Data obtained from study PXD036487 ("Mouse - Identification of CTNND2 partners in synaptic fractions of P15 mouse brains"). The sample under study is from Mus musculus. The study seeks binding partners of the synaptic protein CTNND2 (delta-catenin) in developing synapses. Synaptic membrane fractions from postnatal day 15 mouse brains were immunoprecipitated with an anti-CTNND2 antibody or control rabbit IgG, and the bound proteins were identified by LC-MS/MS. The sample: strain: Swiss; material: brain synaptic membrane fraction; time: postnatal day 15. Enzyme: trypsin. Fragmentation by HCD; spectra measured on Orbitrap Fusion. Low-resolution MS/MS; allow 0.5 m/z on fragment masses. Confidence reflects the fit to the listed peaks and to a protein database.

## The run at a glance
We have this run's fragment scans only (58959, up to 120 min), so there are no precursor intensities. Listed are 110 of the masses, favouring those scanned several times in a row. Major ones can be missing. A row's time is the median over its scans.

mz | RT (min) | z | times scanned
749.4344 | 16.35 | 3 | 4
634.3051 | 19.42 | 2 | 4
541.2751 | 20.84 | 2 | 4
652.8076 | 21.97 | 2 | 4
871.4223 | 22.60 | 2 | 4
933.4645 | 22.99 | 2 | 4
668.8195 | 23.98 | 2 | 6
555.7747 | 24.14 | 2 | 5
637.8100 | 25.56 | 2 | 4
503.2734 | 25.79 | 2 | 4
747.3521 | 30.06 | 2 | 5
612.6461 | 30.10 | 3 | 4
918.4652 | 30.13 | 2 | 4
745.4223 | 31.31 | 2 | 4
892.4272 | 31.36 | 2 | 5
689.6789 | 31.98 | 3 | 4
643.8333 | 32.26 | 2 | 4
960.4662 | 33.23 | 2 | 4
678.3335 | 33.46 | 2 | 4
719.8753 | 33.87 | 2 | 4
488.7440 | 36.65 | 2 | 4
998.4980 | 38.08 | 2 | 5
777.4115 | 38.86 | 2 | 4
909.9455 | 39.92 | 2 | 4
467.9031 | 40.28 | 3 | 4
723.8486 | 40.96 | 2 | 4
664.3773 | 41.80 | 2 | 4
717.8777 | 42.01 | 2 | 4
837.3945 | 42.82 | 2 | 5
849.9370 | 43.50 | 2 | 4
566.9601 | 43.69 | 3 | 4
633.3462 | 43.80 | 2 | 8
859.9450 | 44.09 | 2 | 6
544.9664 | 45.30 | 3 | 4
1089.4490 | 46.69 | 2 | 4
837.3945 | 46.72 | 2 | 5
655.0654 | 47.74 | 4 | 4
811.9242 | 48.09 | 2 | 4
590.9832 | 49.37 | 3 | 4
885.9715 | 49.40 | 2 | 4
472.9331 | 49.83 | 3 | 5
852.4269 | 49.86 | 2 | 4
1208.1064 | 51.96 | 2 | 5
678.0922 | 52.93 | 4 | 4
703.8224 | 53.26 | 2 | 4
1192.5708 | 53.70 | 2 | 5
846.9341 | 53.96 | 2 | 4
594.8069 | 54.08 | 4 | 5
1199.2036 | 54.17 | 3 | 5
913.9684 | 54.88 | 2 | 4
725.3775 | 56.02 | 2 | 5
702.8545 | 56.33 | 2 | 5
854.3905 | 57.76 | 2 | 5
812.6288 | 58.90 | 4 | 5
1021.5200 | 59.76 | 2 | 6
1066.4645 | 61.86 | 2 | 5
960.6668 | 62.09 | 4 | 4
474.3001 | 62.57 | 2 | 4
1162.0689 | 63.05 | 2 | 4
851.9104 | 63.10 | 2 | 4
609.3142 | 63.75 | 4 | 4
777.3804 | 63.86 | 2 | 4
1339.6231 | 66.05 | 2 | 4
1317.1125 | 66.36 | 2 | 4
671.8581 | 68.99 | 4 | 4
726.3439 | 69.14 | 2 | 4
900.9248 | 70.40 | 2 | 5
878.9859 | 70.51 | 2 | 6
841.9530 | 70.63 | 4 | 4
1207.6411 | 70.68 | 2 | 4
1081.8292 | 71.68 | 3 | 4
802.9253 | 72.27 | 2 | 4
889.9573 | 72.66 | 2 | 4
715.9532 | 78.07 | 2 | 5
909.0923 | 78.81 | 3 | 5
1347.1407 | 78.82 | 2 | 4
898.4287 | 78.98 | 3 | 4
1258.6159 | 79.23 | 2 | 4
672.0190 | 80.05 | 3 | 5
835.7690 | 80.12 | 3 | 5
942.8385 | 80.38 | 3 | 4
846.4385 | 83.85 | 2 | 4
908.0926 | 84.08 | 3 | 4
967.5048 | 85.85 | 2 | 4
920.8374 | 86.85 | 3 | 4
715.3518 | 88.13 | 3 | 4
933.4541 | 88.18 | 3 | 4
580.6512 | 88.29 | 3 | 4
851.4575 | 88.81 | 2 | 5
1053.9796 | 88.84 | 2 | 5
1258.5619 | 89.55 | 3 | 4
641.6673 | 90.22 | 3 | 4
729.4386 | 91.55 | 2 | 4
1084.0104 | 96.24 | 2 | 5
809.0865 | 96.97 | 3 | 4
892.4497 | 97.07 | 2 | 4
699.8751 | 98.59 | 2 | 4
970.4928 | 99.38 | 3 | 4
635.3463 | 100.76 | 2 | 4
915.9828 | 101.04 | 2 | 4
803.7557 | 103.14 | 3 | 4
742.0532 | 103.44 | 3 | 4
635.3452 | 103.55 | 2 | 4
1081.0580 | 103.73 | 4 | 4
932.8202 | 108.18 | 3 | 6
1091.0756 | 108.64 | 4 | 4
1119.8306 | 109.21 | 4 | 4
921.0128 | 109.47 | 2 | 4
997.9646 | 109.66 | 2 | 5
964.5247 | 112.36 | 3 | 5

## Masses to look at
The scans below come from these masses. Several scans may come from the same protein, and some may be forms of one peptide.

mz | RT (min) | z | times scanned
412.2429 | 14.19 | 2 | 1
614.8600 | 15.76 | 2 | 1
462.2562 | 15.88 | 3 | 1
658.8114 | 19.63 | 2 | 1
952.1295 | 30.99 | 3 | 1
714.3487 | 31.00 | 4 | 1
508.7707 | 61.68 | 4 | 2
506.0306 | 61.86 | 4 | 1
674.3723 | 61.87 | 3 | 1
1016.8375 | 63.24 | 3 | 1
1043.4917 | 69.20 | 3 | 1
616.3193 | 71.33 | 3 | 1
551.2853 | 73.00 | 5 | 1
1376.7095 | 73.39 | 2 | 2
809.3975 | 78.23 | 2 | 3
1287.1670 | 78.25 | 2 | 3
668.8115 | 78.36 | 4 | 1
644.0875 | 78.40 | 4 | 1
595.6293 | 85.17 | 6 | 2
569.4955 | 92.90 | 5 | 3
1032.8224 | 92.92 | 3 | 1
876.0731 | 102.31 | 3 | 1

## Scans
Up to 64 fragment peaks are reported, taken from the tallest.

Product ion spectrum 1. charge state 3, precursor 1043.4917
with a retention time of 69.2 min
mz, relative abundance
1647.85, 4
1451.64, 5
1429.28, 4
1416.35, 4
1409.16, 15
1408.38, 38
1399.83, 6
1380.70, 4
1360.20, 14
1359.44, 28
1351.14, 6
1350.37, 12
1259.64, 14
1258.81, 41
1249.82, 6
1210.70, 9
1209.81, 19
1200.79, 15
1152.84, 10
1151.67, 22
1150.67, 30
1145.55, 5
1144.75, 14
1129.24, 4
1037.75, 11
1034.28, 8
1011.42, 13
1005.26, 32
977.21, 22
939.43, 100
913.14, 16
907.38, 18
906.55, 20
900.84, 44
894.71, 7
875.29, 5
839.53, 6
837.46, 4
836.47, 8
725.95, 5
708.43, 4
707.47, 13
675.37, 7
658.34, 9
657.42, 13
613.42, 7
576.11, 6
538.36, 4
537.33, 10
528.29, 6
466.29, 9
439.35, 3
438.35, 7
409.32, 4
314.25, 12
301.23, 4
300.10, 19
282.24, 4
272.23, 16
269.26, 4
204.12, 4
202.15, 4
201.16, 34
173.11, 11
Sequence: SLLPSDPMPSKNISLSS[+79.9663]EEEAEGLAGHPR
Match probability: 50%
Next best: SLLPSDPMPSKNISLS[+79.9663]SEEEAEGLAGHPR (confidence 35%); SLLPSDPMPSKNIS[+79.9663]LSSEEEAEGLAGHPR (confidence 10%)
The site of the modification is ambiguous.
Source protein: Rab-like protein 6 (Rabl6, Q5U3K5)
Marked peaks (first sequence): 173.11 = a2; 201.16 = b2; 269.26 = y5++; 272.23 = y2; 314.25 = b3; 409.32 = y3; 466.29 = y4; 537.33 = y5; 538.36 = y5 13C; 613.42 = b6; 707.47 = y7; 708.43 = y7 13C; 836.47 = y8; 837.46 = y8 13C; 839.53 = y23+++; 875.29 = y16++; 900.84 = y25-H2O+++; 939.43 = y26+++ or y18-H3PO4++; 977.21 = y27+++; 1037.75 = precursor-H2O+++; 1144.75 = y21++; 1209.81 = y23-H3PO4++ or y22++; 1258.81 = y23++; 1359.44 = y26-H3PO4++ or y25++; 1408.38 = y26++

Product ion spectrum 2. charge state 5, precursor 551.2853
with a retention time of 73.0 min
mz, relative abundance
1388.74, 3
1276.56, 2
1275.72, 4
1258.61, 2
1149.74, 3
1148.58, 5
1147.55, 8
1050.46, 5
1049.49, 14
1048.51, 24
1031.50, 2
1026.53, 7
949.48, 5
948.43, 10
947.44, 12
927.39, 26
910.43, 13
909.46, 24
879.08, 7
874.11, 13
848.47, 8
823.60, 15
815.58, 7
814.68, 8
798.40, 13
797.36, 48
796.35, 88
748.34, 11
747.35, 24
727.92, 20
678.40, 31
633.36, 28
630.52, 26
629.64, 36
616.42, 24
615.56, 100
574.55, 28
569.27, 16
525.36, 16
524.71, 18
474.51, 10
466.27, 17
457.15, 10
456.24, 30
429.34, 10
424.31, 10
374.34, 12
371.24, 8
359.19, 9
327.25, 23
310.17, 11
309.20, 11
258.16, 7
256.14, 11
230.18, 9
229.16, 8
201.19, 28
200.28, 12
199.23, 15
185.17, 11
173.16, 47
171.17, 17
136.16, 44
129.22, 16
Sequence: KFVEEYIPTQEIQVTSIHWNYK
Match probability: 99%
Next best: none in contention
Source protein: Rab-like protein 6 (Rabl6, Q5U3K5)
Marked peaks: 136.16 = imm(Y); 258.16 = b2-H2O; 310.17 = y2; 374.34 = y5++; 424.31 = y3; 474.51 = y7++; 524.71 = y8++; 574.55 = y9++; 615.56 = y15+++; 633.36 = b5; 747.35 = y5; 748.34 = y5 13C; 796.35 = b6; 797.36 = b6 13C; 823.60 = y13++; 874.11 = y14++; 909.46 = b7; 910.43 = b7 13C; 947.44 = y7; 1031.50 = y8-NH3; 1048.51 = y8; 1049.49 = y8 13C; 1147.55 = y9; 1148.58 = y9 13C; 1258.61 = y10-NH3; 1275.72 = y10; 1276.56 = y10 13C; 1388.74 = y11

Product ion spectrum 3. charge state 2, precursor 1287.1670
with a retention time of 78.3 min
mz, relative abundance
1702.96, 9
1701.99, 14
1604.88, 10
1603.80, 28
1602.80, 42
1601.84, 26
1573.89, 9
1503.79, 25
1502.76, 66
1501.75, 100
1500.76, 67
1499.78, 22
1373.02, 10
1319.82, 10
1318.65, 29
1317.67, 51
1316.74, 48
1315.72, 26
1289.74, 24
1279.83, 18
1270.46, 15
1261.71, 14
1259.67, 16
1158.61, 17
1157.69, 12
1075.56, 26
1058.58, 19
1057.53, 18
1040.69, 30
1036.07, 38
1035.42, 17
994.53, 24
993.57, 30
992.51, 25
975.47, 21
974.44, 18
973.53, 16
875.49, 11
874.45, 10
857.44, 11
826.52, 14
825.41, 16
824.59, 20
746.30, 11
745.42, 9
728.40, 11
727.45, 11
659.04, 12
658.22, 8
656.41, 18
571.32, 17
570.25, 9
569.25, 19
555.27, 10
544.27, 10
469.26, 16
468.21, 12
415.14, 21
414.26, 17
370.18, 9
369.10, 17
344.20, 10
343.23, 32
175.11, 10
Sequence: LFGTSPAAEVTPSPPEPAPALEAPAR
Match probability: 90%
Next best: none in contention
Source protein: Rab-like protein 6 (Rabl6, Q5U3K5)
Marked peaks: 175.11 = y1; 343.23 = y3; 414.26 = y4; 656.41 = y6; 658.22 = y13++; 727.45 = y7; 745.42 = b8; 824.59 = y8; 857.44 = b9-NH3; 874.45 = b9; 973.53 = b10; 975.47 = y10-NH3; 992.51 = y10; 1057.53 = b11-NH3; 1315.72 = y13; 1499.78 = y15

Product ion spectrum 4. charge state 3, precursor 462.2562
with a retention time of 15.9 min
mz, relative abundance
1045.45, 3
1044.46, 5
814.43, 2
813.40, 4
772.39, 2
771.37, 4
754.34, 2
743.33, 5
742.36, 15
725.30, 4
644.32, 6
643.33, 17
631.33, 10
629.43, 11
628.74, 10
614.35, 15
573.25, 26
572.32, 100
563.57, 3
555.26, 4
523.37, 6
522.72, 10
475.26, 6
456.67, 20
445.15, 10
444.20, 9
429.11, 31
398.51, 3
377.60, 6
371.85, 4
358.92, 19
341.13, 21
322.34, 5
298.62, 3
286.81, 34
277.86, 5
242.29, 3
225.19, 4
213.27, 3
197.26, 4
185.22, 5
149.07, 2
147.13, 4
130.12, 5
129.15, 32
Sequence: KLVGSEQAPGRDK
Match probability: 99%
Next best: none in contention
Source protein: Rab-like protein 6 (Rabl6, Q5U3K5)
Marked peaks: 129.15 = y1-H2O; 147.13 = y1; 225.19 = b2-NH3; 242.29 = b2; 286.81 = y5++; 298.62 = b6-H2O++; 322.34 = y6++; 341.13 = b3; 371.85 = b7++; 456.67 = precursor-H2O+++; 475.26 = y4; 522.72 = y10++; 555.26 = y5-NH3; 572.32 = y5; 573.25 = y5 13C; 614.35 = b6; 628.74 = y12++; 643.33 = y6; 644.32 = y6 13C; 742.36 = b7; 743.33 = b7 13C; 754.34 = y7-NH3; 771.37 = y7; 772.39 = y7 13C; 813.40 = b8; 814.43 = b8 13C; 1044.46 = y10; 1045.45 = y10 13C

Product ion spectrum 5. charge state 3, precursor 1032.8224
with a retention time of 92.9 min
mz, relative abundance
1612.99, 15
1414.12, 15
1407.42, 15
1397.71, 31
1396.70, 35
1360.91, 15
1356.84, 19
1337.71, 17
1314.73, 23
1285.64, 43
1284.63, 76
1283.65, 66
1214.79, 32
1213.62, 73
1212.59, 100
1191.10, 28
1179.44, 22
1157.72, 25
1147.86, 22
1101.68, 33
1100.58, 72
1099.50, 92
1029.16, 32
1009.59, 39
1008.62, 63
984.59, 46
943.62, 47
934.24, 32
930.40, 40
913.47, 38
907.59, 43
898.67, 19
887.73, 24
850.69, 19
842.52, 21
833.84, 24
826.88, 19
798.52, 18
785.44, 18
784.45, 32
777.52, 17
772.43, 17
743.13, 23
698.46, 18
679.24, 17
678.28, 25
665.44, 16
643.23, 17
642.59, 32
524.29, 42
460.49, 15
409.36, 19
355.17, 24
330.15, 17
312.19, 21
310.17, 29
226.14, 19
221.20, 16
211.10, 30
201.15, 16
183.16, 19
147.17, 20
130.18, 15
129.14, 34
Sequence: GDGLKTENDPQEAESELALDAEFLDVYK
Match probability: 99%
Next best: none in contention
Source protein: Rab-like protein 6 (Rabl6, Q5U3K5)
Marked peaks: 129.14 = y1-H2O; 147.17 = y1; 310.17 = y2; 409.36 = y3; 524.29 = y4; 642.59 = y11++ or b12++; 678.28 = b13++; 743.13 = b14++; 777.52 = b15-H2O++; 784.45 = y6; 785.44 = y6 13C; 850.69 = b16++; 907.59 = b17++; 913.47 = y7; 930.40 = b9; 984.59 = y8; 1099.50 = y9; 1100.58 = y9 13C; 1212.59 = y10; 1213.62 = y10 13C; 1283.65 = y11; 1284.63 = b12; 1285.64 = b12 13C; 1396.70 = y12; 1397.71 = y12 13C

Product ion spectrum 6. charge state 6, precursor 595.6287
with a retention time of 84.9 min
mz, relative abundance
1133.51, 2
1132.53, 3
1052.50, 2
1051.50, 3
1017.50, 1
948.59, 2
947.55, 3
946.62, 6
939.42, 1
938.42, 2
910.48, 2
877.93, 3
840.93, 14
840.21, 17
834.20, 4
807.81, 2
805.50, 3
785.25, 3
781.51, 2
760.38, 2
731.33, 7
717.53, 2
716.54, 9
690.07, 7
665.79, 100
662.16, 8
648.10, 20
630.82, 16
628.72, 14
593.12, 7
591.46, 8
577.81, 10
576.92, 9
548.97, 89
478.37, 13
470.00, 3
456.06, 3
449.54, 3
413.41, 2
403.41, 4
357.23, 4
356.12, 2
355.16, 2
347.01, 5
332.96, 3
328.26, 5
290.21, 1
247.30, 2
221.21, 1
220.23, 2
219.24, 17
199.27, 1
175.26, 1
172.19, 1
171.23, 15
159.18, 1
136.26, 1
Sequence: DMGEHRVILPDDVRDFIEHLDRPPGSSYFR
Match probability: 90%
Next best: none in contention
Source protein: Rab-like protein 6 (Rabl6, Q5U3K5)
Marked peaks: 219.24 = a2; 413.41 = b7++; 470.00 = b8++; 577.81 = b15-H2O+++; 591.46 = y10++; 648.10 = y11++; 690.07 = b12++; 716.54 = y12++ or y6; 840.21 = y21+++; 877.93 = y22+++; 1051.50 = b9; 1052.50 = b9 13C

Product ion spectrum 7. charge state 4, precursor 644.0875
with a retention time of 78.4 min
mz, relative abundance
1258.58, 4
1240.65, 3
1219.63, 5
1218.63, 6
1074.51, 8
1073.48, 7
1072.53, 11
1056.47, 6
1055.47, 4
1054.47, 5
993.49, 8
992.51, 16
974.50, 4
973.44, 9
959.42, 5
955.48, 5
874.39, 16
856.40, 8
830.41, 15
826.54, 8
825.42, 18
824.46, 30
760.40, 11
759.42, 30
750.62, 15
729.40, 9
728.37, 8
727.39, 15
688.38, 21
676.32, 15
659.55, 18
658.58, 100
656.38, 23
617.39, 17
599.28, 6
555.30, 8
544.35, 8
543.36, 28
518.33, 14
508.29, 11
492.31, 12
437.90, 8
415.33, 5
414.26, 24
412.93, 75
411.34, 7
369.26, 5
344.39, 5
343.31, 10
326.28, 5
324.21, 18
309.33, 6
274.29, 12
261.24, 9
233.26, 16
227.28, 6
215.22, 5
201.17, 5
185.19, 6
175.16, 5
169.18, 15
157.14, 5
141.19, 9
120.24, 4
The same neutral mass as scan 3, at another charge and at about the same time. Shared peaks include scan 3's y1, y3, y4, y6, y7, y8, y10 and y13++.
Sequence: LFGTSPAAEVTPSPPEPAPALEAPAR
Match probability: 99%
Next best: none in contention
Source protein: Rab-like protein 6 (Rabl6, Q5U3K5)
Marked peaks: 157.14 = y1-H2O; 175.16 = y1; 233.26 = a2; 261.24 = b2; 343.31 = y3; 412.93 = y8++; 414.26 = y4; 415.33 = y4 13C; 437.90 = b9++; 543.36 = y5; 544.35 = y5 13C; 656.38 = y6; 658.58 = y13++; 727.39 = y7; 728.37 = y7 13C; 750.62 = y15++; 824.46 = y8; 825.42 = y8 13C; 856.40 = b9-H2O; 874.39 = b9; 955.48 = b10-H2O; 959.42 = b20++; 973.44 = b10; 992.51 = y10; 993.49 = y10 13C; 1056.47 = b11-H2O; 1074.51 = b11; 1218.63 = y12; 1219.63 = y12 13C; 1240.65 = b13-H2O; 1258.58 = b13

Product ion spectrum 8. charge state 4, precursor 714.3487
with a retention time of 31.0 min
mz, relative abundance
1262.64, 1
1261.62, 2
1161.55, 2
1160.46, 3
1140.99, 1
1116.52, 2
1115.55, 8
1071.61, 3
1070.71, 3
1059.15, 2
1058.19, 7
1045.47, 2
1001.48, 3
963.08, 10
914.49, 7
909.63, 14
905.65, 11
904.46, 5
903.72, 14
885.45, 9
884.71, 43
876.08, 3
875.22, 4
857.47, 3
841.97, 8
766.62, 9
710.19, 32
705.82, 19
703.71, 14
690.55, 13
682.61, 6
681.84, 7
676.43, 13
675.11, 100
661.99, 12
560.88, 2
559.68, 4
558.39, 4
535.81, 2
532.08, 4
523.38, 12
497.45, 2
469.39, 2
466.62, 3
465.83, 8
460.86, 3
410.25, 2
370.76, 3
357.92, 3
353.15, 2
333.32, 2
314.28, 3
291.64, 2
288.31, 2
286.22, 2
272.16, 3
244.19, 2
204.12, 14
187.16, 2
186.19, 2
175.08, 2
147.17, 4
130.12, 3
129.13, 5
Sequence: RAPTRGTPPWSDGLTTDDSERPQEGK
Match probability: 99%
Next best: none in contention
Source protein: Rab-like protein 6 (Rabl6, Q5U3K5)
Marked peaks: 147.17 = y1; 204.12 = y2; 357.92 = y6++; 370.76 = b7++; 465.83 = y8++; 523.38 = y9++; 558.39 = y5; 661.99 = b12++; 690.55 = b13++; 705.82 = y19+++; 710.19 = precursor-H2O++++; 766.62 = b21+++ or y14++; 884.71 = b24+++; 903.72 = b25+++; 905.65 = b17++; 963.08 = b18++; 1045.47 = y9; 1058.19 = y19++; 1160.46 = y10; 1161.55 = y10 13C

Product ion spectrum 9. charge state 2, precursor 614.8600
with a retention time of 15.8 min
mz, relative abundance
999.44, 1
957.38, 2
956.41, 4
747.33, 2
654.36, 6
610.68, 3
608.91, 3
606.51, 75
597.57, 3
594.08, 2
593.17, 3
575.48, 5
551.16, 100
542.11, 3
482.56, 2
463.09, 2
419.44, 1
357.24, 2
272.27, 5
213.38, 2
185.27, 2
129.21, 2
Sequence: IVIRGDRNTGK
Match probability: 99%
Next best: none in contention
Source protein: Rab-like protein 6 (Rabl6, Q5U3K5)
Marked peaks: 213.38 = b2; 419.44 = y4; 482.56 = b4; 542.11 = b10++; 575.48 = y5; 654.36 = b6

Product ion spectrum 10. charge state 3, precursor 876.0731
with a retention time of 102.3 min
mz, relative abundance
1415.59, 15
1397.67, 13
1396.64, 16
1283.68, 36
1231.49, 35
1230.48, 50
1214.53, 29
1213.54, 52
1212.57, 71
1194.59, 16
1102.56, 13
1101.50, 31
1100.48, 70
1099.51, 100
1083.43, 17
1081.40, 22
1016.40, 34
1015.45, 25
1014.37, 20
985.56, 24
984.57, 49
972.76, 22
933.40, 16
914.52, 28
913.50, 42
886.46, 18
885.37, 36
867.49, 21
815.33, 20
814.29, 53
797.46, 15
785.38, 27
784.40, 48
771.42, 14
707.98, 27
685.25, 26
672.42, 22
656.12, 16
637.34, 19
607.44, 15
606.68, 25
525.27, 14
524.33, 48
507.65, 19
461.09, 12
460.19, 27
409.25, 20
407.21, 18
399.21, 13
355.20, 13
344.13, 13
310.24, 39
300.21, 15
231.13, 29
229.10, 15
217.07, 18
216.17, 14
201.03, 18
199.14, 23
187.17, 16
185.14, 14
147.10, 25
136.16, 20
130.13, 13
Relative to scan 5, the neutral mass is about 470.25 Da lighter. Shared peaks include that scan's y3, y4, y6, y7, y8, y9, y10 and y11. Moved by the same mass, divided by the ion's charge: that scan's b9 to 460.19 (b4 here), b12 to 814.29 (b7 here), b17++ to 672.42 (b12++ here).
Sequence: TENDPQEAESELALDAEFLDVYK
Match probability: 99%
Next best: none in contention
Source protein: Rab-like protein 6 (Rabl6, Q5U3K5)
Marked peaks: 130.13 = y1-NH3; 136.16 = imm(Y); 147.10 = y1; 231.13 = b2; 310.24 = y2; 409.25 = y3; 460.19 = b4; 524.33 = y4; 525.27 = y4 13C; 637.34 = y5; 672.42 = b12++; 685.25 = b6; 707.98 = b13++; 784.40 = y6; 785.38 = y6 13C; 814.29 = b7; 815.33 = b7 13C; 885.37 = b8; 886.46 = b8 13C; 913.50 = y7; 914.52 = y7 13C; 984.57 = y8; 985.56 = y8 13C; 1014.37 = b9; 1083.43 = b10-H2O; 1099.51 = y9; 1100.48 = y9 13C; 1194.59 = y10-H2O; 1212.57 = y10; 1213.54 = y10 13C; 1230.48 = b11; 1231.49 = b11 13C; 1283.68 = y11; 1396.64 = b13-H2O or y12

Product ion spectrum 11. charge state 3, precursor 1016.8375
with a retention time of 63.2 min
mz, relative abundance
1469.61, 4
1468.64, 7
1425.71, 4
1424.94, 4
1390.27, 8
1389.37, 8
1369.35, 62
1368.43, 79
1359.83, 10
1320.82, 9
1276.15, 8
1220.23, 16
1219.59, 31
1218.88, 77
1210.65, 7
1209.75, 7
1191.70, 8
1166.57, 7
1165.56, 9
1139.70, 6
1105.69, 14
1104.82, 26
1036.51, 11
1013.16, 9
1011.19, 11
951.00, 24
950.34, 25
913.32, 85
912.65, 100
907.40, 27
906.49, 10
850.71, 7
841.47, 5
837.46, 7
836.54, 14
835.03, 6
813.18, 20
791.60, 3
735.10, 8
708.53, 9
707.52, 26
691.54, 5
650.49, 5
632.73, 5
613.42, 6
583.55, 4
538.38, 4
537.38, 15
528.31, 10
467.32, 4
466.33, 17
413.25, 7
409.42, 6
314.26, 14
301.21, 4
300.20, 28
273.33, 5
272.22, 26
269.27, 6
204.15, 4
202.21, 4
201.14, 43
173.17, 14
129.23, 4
Sequence: SLLPSDPMPSKNISLSSEEEAEGLAGHPR
Match probability: 99%
Next best: none in contention
Source protein: Rab-like protein 6 (Rabl6, Q5U3K5)
Marked peaks: 173.17 = a2; 201.14 = b2; 269.27 = y5++; 272.22 = y2; 314.26 = b3; 409.42 = y3; 466.33 = y4; 467.32 = y4 13C; 528.31 = y15+++; 537.38 = y5; 538.38 = y5 13C; 583.55 = y11++; 613.42 = b6; 632.73 = y18+++; 650.49 = y6; 707.52 = y7; 708.53 = y7 13C; 836.54 = y8; 837.46 = y8 13C; 841.47 = b8; 907.40 = y9; 912.65 = y26+++; 950.34 = y27+++; 1011.19 = precursor-H2O+++; 1036.51 = y10; 1104.82 = y21++; 1165.56 = y11; 1166.57 = y11 13C; 1209.75 = y23-H2O++; 1218.88 = y23++; 1276.15 = y24++; 1320.82 = b26++; 1368.43 = y26++; 1389.37 = b27++; 1424.94 = y27++; 1468.64 = y14; 1469.61 = y14 13C

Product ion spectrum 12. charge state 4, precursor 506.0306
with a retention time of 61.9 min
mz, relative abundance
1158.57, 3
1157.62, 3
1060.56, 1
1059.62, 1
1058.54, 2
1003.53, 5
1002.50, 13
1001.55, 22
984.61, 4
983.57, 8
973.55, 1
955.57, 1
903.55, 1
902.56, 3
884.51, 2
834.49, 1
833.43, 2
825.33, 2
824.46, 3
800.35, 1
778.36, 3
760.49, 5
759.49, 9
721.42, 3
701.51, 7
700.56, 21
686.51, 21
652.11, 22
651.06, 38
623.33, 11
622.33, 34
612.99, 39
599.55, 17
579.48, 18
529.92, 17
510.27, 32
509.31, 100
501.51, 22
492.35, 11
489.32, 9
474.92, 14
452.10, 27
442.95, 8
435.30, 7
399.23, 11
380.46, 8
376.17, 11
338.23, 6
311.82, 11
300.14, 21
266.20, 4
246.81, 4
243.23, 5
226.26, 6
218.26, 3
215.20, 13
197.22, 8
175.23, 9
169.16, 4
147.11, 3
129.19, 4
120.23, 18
Sequence: ELPKVPTHVPVCVLGNYR
Match probability: 99%
Next best: none in contention
Source protein: Rab-like protein 6 (Rabl6, Q5U3K5)
Marked peaks: 175.23 = y1; 215.20 = a2; 243.23 = b2; 311.82 = y5++; 338.23 = y2; 435.30 = y3-NH3; 452.10 = y3; 492.35 = b9-H2O++ or y4-NH3; 509.31 = y4; 510.27 = y4 13C; 599.55 = b11++; 622.33 = y5; 623.33 = y5 13C; 651.06 = b12++; 700.56 = b13++; 721.42 = y6; 824.46 = y7; 825.33 = y7 13C; 902.56 = b8; 903.55 = b8 13C; 983.57 = b9-H2O; 984.61 = b9-H2O 13C; 1001.55 = b9; 1002.50 = b9 13C

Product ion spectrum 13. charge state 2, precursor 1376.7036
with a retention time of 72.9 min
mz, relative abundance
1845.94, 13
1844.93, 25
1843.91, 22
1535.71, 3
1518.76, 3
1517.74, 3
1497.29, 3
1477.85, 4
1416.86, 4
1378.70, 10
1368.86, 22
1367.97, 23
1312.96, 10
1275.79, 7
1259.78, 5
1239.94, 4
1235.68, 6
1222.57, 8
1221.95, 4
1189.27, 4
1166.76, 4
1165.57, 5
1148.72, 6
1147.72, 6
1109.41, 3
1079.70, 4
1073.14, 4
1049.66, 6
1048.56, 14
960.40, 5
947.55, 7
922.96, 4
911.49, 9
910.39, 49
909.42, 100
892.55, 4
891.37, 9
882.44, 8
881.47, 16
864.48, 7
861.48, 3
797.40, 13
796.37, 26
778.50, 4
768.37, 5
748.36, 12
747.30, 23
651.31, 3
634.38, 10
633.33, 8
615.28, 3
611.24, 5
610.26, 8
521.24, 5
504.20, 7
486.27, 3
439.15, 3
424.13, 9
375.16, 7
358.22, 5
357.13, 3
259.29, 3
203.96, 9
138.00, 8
The same neutral mass as scan 2, in a different charge state and at about the same time. Shared peaks include that scan's b6, b7, y3, y5, y7, y8, y9 and y10.
Sequence: KFVEEYIPTQEIQVTSIHWNYK
Match probability: 99%
Next best: none in contention
Source protein: Rab-like protein 6 (Rabl6, Q5U3K5)
Marked peaks: 357.13 = b3-H2O; 358.22 = b3-NH3; 375.16 = b3; 424.13 = y3; 486.27 = b4-H2O; 504.20 = b4; 610.26 = y4; 615.28 = b5-H2O; 633.33 = b5; 747.30 = y5; 748.36 = y5 13C; 768.37 = a6; 796.37 = b6; 797.40 = b6 13C; 881.47 = a7; 891.37 = b7-H2O; 909.42 = b7; 910.39 = b7 13C; 947.55 = y7; 1048.56 = y8; 1049.66 = y8 13C; 1147.72 = y9; 1222.57 = b20++; 1235.68 = b10; 1275.79 = y10; 1312.96 = y21++; 1367.97 = precursor-H2O++; 1477.85 = b12; 1517.74 = y12; 1518.76 = y12 13C; 1843.91 = y15; 1844.93 = y15 13C

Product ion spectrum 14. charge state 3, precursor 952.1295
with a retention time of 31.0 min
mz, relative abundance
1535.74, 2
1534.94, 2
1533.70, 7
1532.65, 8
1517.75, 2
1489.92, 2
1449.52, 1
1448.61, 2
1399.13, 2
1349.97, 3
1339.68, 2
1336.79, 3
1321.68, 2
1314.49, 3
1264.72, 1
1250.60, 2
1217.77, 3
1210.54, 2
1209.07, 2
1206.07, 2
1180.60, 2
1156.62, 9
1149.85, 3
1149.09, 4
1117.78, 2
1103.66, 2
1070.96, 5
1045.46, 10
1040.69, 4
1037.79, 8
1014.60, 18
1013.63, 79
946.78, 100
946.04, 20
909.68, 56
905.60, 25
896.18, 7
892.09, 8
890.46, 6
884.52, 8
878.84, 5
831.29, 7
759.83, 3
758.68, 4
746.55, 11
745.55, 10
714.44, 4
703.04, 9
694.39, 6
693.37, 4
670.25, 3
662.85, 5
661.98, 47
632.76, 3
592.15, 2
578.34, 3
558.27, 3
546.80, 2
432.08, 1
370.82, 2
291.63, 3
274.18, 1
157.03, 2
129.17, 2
The same neutral mass as scan 8, in a different charge state and at about the same time. Shared peaks include scan 8's b7++, b12++, b17++, y5 and y9.
Sequence: RAPTRGTPPWSDGLTTDDSERPQEGK
Match probability: 90%
Next best: none in contention
Source protein: Rab-like protein 6 (Rabl6, Q5U3K5)
Marked peaks: 291.63 = b5++; 370.82 = b7++; 558.27 = y5; 661.98 = b12++; 714.44 = y6; 746.55 = b14++; 905.60 = b17++; 946.04 = precursor-H2O+++; 1045.46 = y9; 1070.96 = b20++; 1103.66 = b10-NH3; 1149.09 = b21++; 1349.97 = y25++; 1532.65 = y14; 1533.70 = y14 13C

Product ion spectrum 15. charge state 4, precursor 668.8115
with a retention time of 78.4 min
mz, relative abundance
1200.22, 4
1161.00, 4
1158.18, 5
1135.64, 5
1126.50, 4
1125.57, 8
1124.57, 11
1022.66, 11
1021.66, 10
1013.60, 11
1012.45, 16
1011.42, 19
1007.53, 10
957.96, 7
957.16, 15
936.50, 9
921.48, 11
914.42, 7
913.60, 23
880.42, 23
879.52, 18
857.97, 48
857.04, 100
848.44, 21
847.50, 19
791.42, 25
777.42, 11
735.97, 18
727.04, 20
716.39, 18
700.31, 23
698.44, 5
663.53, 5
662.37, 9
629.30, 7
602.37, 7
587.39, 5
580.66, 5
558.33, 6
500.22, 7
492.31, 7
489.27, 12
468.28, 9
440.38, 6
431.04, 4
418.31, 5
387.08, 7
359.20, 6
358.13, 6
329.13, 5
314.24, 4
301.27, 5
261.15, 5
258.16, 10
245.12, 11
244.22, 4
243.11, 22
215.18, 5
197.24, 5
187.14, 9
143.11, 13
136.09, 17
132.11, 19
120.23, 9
Sequence: AADELEAFLGGGAPGSRHPGGGDYEEL
Match probability: 90%
Next best: none in contention
Source protein: Rab-like protein 6 (Rabl6, Q5U3K5)
Marked peaks: 120.23 = imm(F); 132.11 = y1; 136.09 = imm(Y); 143.11 = b2; 243.11 = y2-H2O; 258.16 = b3; 261.15 = y2; 359.20 = a4; 387.08 = b4; 500.22 = b5; 629.30 = b6; 700.31 = b7; 727.04 = y14-H2O++; 735.97 = y14++; 847.50 = b8; 857.04 = y18++; 913.60 = y19++; 936.50 = y9; 1022.66 = y21++

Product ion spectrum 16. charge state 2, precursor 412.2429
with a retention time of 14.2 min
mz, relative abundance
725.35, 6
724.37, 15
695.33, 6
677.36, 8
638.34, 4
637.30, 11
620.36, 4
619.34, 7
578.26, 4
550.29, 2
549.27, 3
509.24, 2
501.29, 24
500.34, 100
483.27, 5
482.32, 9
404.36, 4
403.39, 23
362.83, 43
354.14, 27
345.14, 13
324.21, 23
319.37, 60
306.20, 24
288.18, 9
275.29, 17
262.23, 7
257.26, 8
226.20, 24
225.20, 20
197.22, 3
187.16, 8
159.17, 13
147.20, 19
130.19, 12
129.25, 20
Sequence: VSHPQKK
Match probability: 99%
Next best: none in contention
Source protein: Rab-like protein 6 (Rabl6, Q5U3K5)
Marked peaks: 147.20 = y1; 159.17 = a2; 187.16 = b2; 257.26 = y2-H2O; 275.29 = y2; 306.20 = b3-H2O; 319.37 = y5++; 324.21 = b3; 362.83 = y6++; 500.34 = y4; 501.29 = y4 13C; 549.27 = b5; 619.34 = y5-H2O; 637.30 = y5; 638.34 = y5 13C; 677.36 = b6; 724.37 = y6; 725.35 = y6 13C

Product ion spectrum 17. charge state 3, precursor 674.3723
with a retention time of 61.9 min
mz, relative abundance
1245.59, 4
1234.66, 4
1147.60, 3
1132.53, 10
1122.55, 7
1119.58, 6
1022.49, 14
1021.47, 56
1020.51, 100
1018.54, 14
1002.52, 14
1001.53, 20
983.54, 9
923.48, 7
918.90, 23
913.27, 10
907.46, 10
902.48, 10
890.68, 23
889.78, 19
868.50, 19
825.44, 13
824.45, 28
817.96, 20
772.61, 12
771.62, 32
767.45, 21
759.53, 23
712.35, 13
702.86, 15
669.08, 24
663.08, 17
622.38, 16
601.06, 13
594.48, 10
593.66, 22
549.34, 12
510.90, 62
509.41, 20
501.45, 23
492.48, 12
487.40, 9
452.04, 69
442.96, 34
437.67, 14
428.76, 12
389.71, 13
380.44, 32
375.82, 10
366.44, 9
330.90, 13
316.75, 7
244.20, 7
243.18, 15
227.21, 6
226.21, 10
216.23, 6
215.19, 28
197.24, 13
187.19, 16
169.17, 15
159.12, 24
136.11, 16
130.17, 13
Same neutral mass as scan 12, at another charge and at about the same time. The peaks in common include that scan's b2, b8, b9, y5 and y7.
Sequence: ELPKVPTHVPVCVLGNYR
Match probability: 99%
Next best: none in contention
Source protein: Rab-like protein 6 (Rabl6, Q5U3K5)
Marked peaks: 136.11 = imm(Y); 215.19 = a2; 243.18 = b2; 442.96 = b8-H2O++; 452.04 = b8++ or y3; 492.48 = b9-H2O++; 501.45 = b9++; 510.90 = y9++; 549.34 = b5-H2O; 622.38 = y5; 824.45 = y7; 825.44 = y7 13C; 902.48 = b8; 923.48 = y8; 983.54 = b9-H2O; 1001.53 = b9; 1002.52 = b9 13C; 1020.51 = y9; 1021.47 = y9 13C; 1119.58 = y10

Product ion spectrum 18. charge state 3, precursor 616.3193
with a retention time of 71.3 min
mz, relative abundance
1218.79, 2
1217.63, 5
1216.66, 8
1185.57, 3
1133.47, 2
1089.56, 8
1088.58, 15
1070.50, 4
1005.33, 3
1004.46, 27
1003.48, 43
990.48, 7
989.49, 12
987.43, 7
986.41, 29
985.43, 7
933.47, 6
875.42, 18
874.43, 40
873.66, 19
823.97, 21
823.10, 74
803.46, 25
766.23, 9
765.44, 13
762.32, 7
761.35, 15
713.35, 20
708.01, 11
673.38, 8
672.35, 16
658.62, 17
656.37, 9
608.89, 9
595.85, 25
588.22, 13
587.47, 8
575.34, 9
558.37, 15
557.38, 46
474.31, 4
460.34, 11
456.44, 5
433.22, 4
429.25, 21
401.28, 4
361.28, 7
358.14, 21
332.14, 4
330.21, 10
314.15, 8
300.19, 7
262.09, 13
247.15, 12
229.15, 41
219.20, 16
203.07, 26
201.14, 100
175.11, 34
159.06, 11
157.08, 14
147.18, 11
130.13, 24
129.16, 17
Sequence: TTDDVVKVEVWDVVDK
Match probability: 99%
Next best: none in contention
Source protein: Rab-like protein 6 (Rabl6, Q5U3K5)
Marked peaks: 129.16 = y1-H2O; 130.13 = y1-NH3; 147.18 = y1; 159.06 = imm(W); 175.11 = a2; 203.07 = b2; 262.09 = y2; 300.19 = b3-H2O; 361.28 = y3; 433.22 = b4; 460.34 = y4; 575.34 = y5; 608.89 = y10++; 658.62 = y11++; 708.01 = y12++; 761.35 = y6; 762.32 = y6 13C; 765.44 = y13++; 823.10 = y14++; 873.66 = y15++; 989.49 = y8; 990.48 = y8 13C; 1070.50 = y9-H2O; 1088.58 = y9; 1089.56 = y9 13C; 1216.66 = y10; 1217.63 = y10 13C

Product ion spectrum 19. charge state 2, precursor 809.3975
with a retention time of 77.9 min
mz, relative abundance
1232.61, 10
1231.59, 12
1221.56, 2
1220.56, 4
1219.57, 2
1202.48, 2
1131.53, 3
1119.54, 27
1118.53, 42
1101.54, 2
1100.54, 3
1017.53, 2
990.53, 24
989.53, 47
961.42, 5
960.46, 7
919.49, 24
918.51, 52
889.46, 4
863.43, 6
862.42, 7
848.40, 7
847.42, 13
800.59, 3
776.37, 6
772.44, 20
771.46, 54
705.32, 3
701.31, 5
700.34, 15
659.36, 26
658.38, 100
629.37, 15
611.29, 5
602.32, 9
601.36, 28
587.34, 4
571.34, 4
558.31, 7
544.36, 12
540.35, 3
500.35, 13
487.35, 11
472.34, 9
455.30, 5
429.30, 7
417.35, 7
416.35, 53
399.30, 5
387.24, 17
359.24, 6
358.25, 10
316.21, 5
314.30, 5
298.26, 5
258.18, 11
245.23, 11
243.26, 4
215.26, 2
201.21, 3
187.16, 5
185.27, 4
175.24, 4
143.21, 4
Compared with scan 15, the neutral mass is about 1054.44 Da lighter. The peaks in common include that scan's b2, b3, b4, b5, b6, b7 and b8.
Sequence: AADELEAFLGGGAPGSR
Match probability: 99%
Next best: none in contention
Source protein: Rab-like protein 6 (Rabl6, Q5U3K5)
Marked peaks: 143.21 = b2; 175.24 = y1; 245.23 = y2-NH3; 258.18 = b3; 387.24 = b4; 399.30 = y4-NH3; 416.35 = y4; 417.35 = y4 13C; 472.34 = a5; 487.35 = y5; 500.35 = b5; 544.36 = y6; 601.36 = y7; 602.32 = y7 13C; 611.29 = b6-H2O; 629.37 = b6; 658.38 = y8; 659.36 = y8 13C; 700.34 = b7; 701.31 = b7 13C; 771.46 = y9; 772.44 = y9 13C; 800.59 = precursor-H2O++; 847.42 = b8; 848.40 = b8 13C; 918.51 = y10; 919.49 = y10 13C; 960.46 = b9; 961.42 = b9 13C; 989.53 = y11; 990.53 = y11 13C; 1017.53 = b10; 1100.54 = y12-H2O; 1118.53 = y12; 1119.54 = y12 13C; 1131.53 = b12; 1202.48 = b13; 1231.59 = y13; 1232.61 = y13 13C

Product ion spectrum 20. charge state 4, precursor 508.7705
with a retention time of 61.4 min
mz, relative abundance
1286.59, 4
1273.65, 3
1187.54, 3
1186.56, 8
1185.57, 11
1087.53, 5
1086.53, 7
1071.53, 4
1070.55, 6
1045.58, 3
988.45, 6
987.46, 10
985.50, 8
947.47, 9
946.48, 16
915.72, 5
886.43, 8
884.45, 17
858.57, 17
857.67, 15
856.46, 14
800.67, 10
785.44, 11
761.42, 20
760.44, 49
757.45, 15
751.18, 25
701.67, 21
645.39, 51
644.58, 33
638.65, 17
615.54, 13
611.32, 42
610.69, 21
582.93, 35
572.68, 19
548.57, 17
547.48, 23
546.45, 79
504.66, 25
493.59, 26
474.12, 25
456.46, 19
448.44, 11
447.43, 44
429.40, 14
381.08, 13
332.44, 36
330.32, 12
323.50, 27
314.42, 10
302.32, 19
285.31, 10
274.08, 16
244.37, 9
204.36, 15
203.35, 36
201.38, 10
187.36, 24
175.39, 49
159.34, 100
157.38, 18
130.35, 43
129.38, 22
Against scan 18, the neutral mass is about 185.12 Da heavier. The peaks in common include scan 18's b2. Shifted by that mass: that scan's y1 to 332.44 (y3 here), y2 to 447.43 (y4 here), y3 to 546.45 (y5 here), y4 to 645.39 (y6 here), y5 to 760.44 (y7 here).
Sequence: TTDDVVKVEVWDVVDKGK
Match probability: 99%
Next best: none in contention
Source protein: Rab-like protein 6 (Rabl6, Q5U3K5)
Marked peaks: 159.34 = imm(W); 175.39 = a2; 203.35 = b2; 274.08 = y5++; 323.50 = y6++; 332.44 = y3; 381.08 = y7++; 429.40 = y4-H2O; 447.43 = y4; 448.44 = y4 13C; 474.12 = y8++; 504.66 = precursor-H2O++++; 546.45 = y5; 547.48 = y5 13C; 572.68 = y15+++; 644.58 = y17+++; 645.39 = y6; 701.67 = y12++; 751.18 = y13++; 760.44 = y7; 761.42 = y7 13C; 800.67 = y14++; 858.57 = b8; 946.48 = y8; 947.47 = y8 13C; 987.46 = b9; 988.45 = b9 13C; 1045.58 = y9; 1086.53 = b10; 1087.53 = b10 13C; 1273.65 = y11

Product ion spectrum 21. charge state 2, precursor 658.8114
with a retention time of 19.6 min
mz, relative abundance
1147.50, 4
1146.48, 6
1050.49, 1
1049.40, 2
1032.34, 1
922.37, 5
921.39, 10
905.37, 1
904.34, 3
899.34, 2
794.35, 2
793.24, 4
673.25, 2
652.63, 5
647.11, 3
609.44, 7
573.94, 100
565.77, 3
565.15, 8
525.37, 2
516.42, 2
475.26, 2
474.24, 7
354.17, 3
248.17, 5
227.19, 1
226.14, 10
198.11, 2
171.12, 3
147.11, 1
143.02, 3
Sequence: VAPQQCSEPETK
Match probability: 99%
Next best: none in contention
Source protein: Rab-like protein 6 (Rabl6, Q5U3K5)
Marked peaks: 143.02 = a2; 147.11 = y1; 171.12 = b2; 248.17 = y2; 474.24 = y4; 475.26 = y4 13C; 525.37 = y9++; 573.94 = y10++; 673.25 = y6-NH3; 793.24 = y7; 794.35 = y7 13C; 904.34 = y8-NH3; 905.37 = y8-NH3 13C; 921.39 = y8; 1049.40 = y9; 1050.49 = y9 13C; 1146.48 = y10; 1147.50 = y10 13C

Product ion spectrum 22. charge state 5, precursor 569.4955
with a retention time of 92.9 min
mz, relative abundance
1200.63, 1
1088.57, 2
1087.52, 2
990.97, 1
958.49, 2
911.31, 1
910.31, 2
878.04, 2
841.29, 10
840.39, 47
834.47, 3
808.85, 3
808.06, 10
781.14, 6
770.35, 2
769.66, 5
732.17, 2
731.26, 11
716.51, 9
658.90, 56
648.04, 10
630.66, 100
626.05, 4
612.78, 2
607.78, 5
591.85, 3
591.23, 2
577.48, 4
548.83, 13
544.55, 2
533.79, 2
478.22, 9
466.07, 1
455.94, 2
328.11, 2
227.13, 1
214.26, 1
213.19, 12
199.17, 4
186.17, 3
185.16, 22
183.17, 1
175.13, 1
Compared with scan 6, this peptide measures about 725.29 Da lighter. Shared peaks include scan 6's y10++, y11++ and y21+++.
Sequence: VILPDDVRDFIEHLDRPPGSSYFR
Match probability: 99%
Next best: none in contention
Source protein: Rab-like protein 6 (Rabl6, Q5U3K5)
Marked peaks: 185.16 = a2; 213.19 = b2; 478.22 = y12+++; 591.23 = y10++; 607.78 = y15+++; 648.04 = y11++; 716.51 = y12++ or y6; 731.26 = y18+++; 769.66 = y19+++; 781.14 = y13++; 808.06 = y20+++; 840.39 = y21+++

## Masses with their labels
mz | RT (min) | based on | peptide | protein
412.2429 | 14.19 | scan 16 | VSHPQKK | Rabl6
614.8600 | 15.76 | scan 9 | IVIRGDRNTGK | Rabl6
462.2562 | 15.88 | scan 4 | KLVGSEQAPGRDK | Rabl6
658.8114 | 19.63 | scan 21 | VAPQQCSEPETK | Rabl6
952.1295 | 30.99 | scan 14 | RAPTRGTPPWSDGLTTDDSERPQEGK | Rabl6
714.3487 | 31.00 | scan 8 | RAPTRGTPPWSDGLTTDDSERPQEGK | Rabl6
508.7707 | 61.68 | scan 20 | TTDDVVKVEVWDVVDKGK | Rabl6
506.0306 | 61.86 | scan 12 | ELPKVPTHVPVCVLGNYR | Rabl6
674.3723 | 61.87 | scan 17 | ELPKVPTHVPVCVLGNYR | Rabl6
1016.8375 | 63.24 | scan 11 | SLLPSDPMPSKNISLSSEEEAEGLAGHPR | Rabl6
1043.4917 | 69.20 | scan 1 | SLLPSDPMPSKNISLSS[+79.9663]EEEAEGLAGHPR (site uncertain) | Rabl6
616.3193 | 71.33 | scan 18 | TTDDVVKVEVWDVVDK | Rabl6
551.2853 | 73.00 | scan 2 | KFVEEYIPTQEIQVTSIHWNYK | Rabl6
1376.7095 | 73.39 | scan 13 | KFVEEYIPTQEIQVTSIHWNYK | Rabl6
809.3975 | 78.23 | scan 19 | AADELEAFLGGGAPGSR | Rabl6
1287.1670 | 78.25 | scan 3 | LFGTSPAAEVTPSPPEPAPALEAPAR | Rabl6
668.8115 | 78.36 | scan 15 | AADELEAFLGGGAPGSRHPGGGDYEEL | Rabl6
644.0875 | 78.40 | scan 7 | LFGTSPAAEVTPSPPEPAPALEAPAR | Rabl6
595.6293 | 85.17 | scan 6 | DMGEHRVILPDDVRDFIEHLDRPPGSSYFR | Rabl6
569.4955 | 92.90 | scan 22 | VILPDDVRDFIEHLDRPPGSSYFR | Rabl6
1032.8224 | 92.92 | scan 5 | GDGLKTENDPQEAESELALDAEFLDVYK | Rabl6
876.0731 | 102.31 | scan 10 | TENDPQEAESELALDAEFLDVYK | Rabl6

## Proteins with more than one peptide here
- Scans 1, 2, 3, 4, 5, 6, 7, 8, 9, 10, 11, 12, 13, 14, 15, 16, 17, 18, 19, 20, 21 and 22: 17 peptides of Rab-like protein 6 (Rabl6, Q5U3K5). These scans cover residues 7-19, 46-56, 67-106, 111-138, 161-208, 373-398, 467-507, 513-545 and 699-725 of its 725 residues.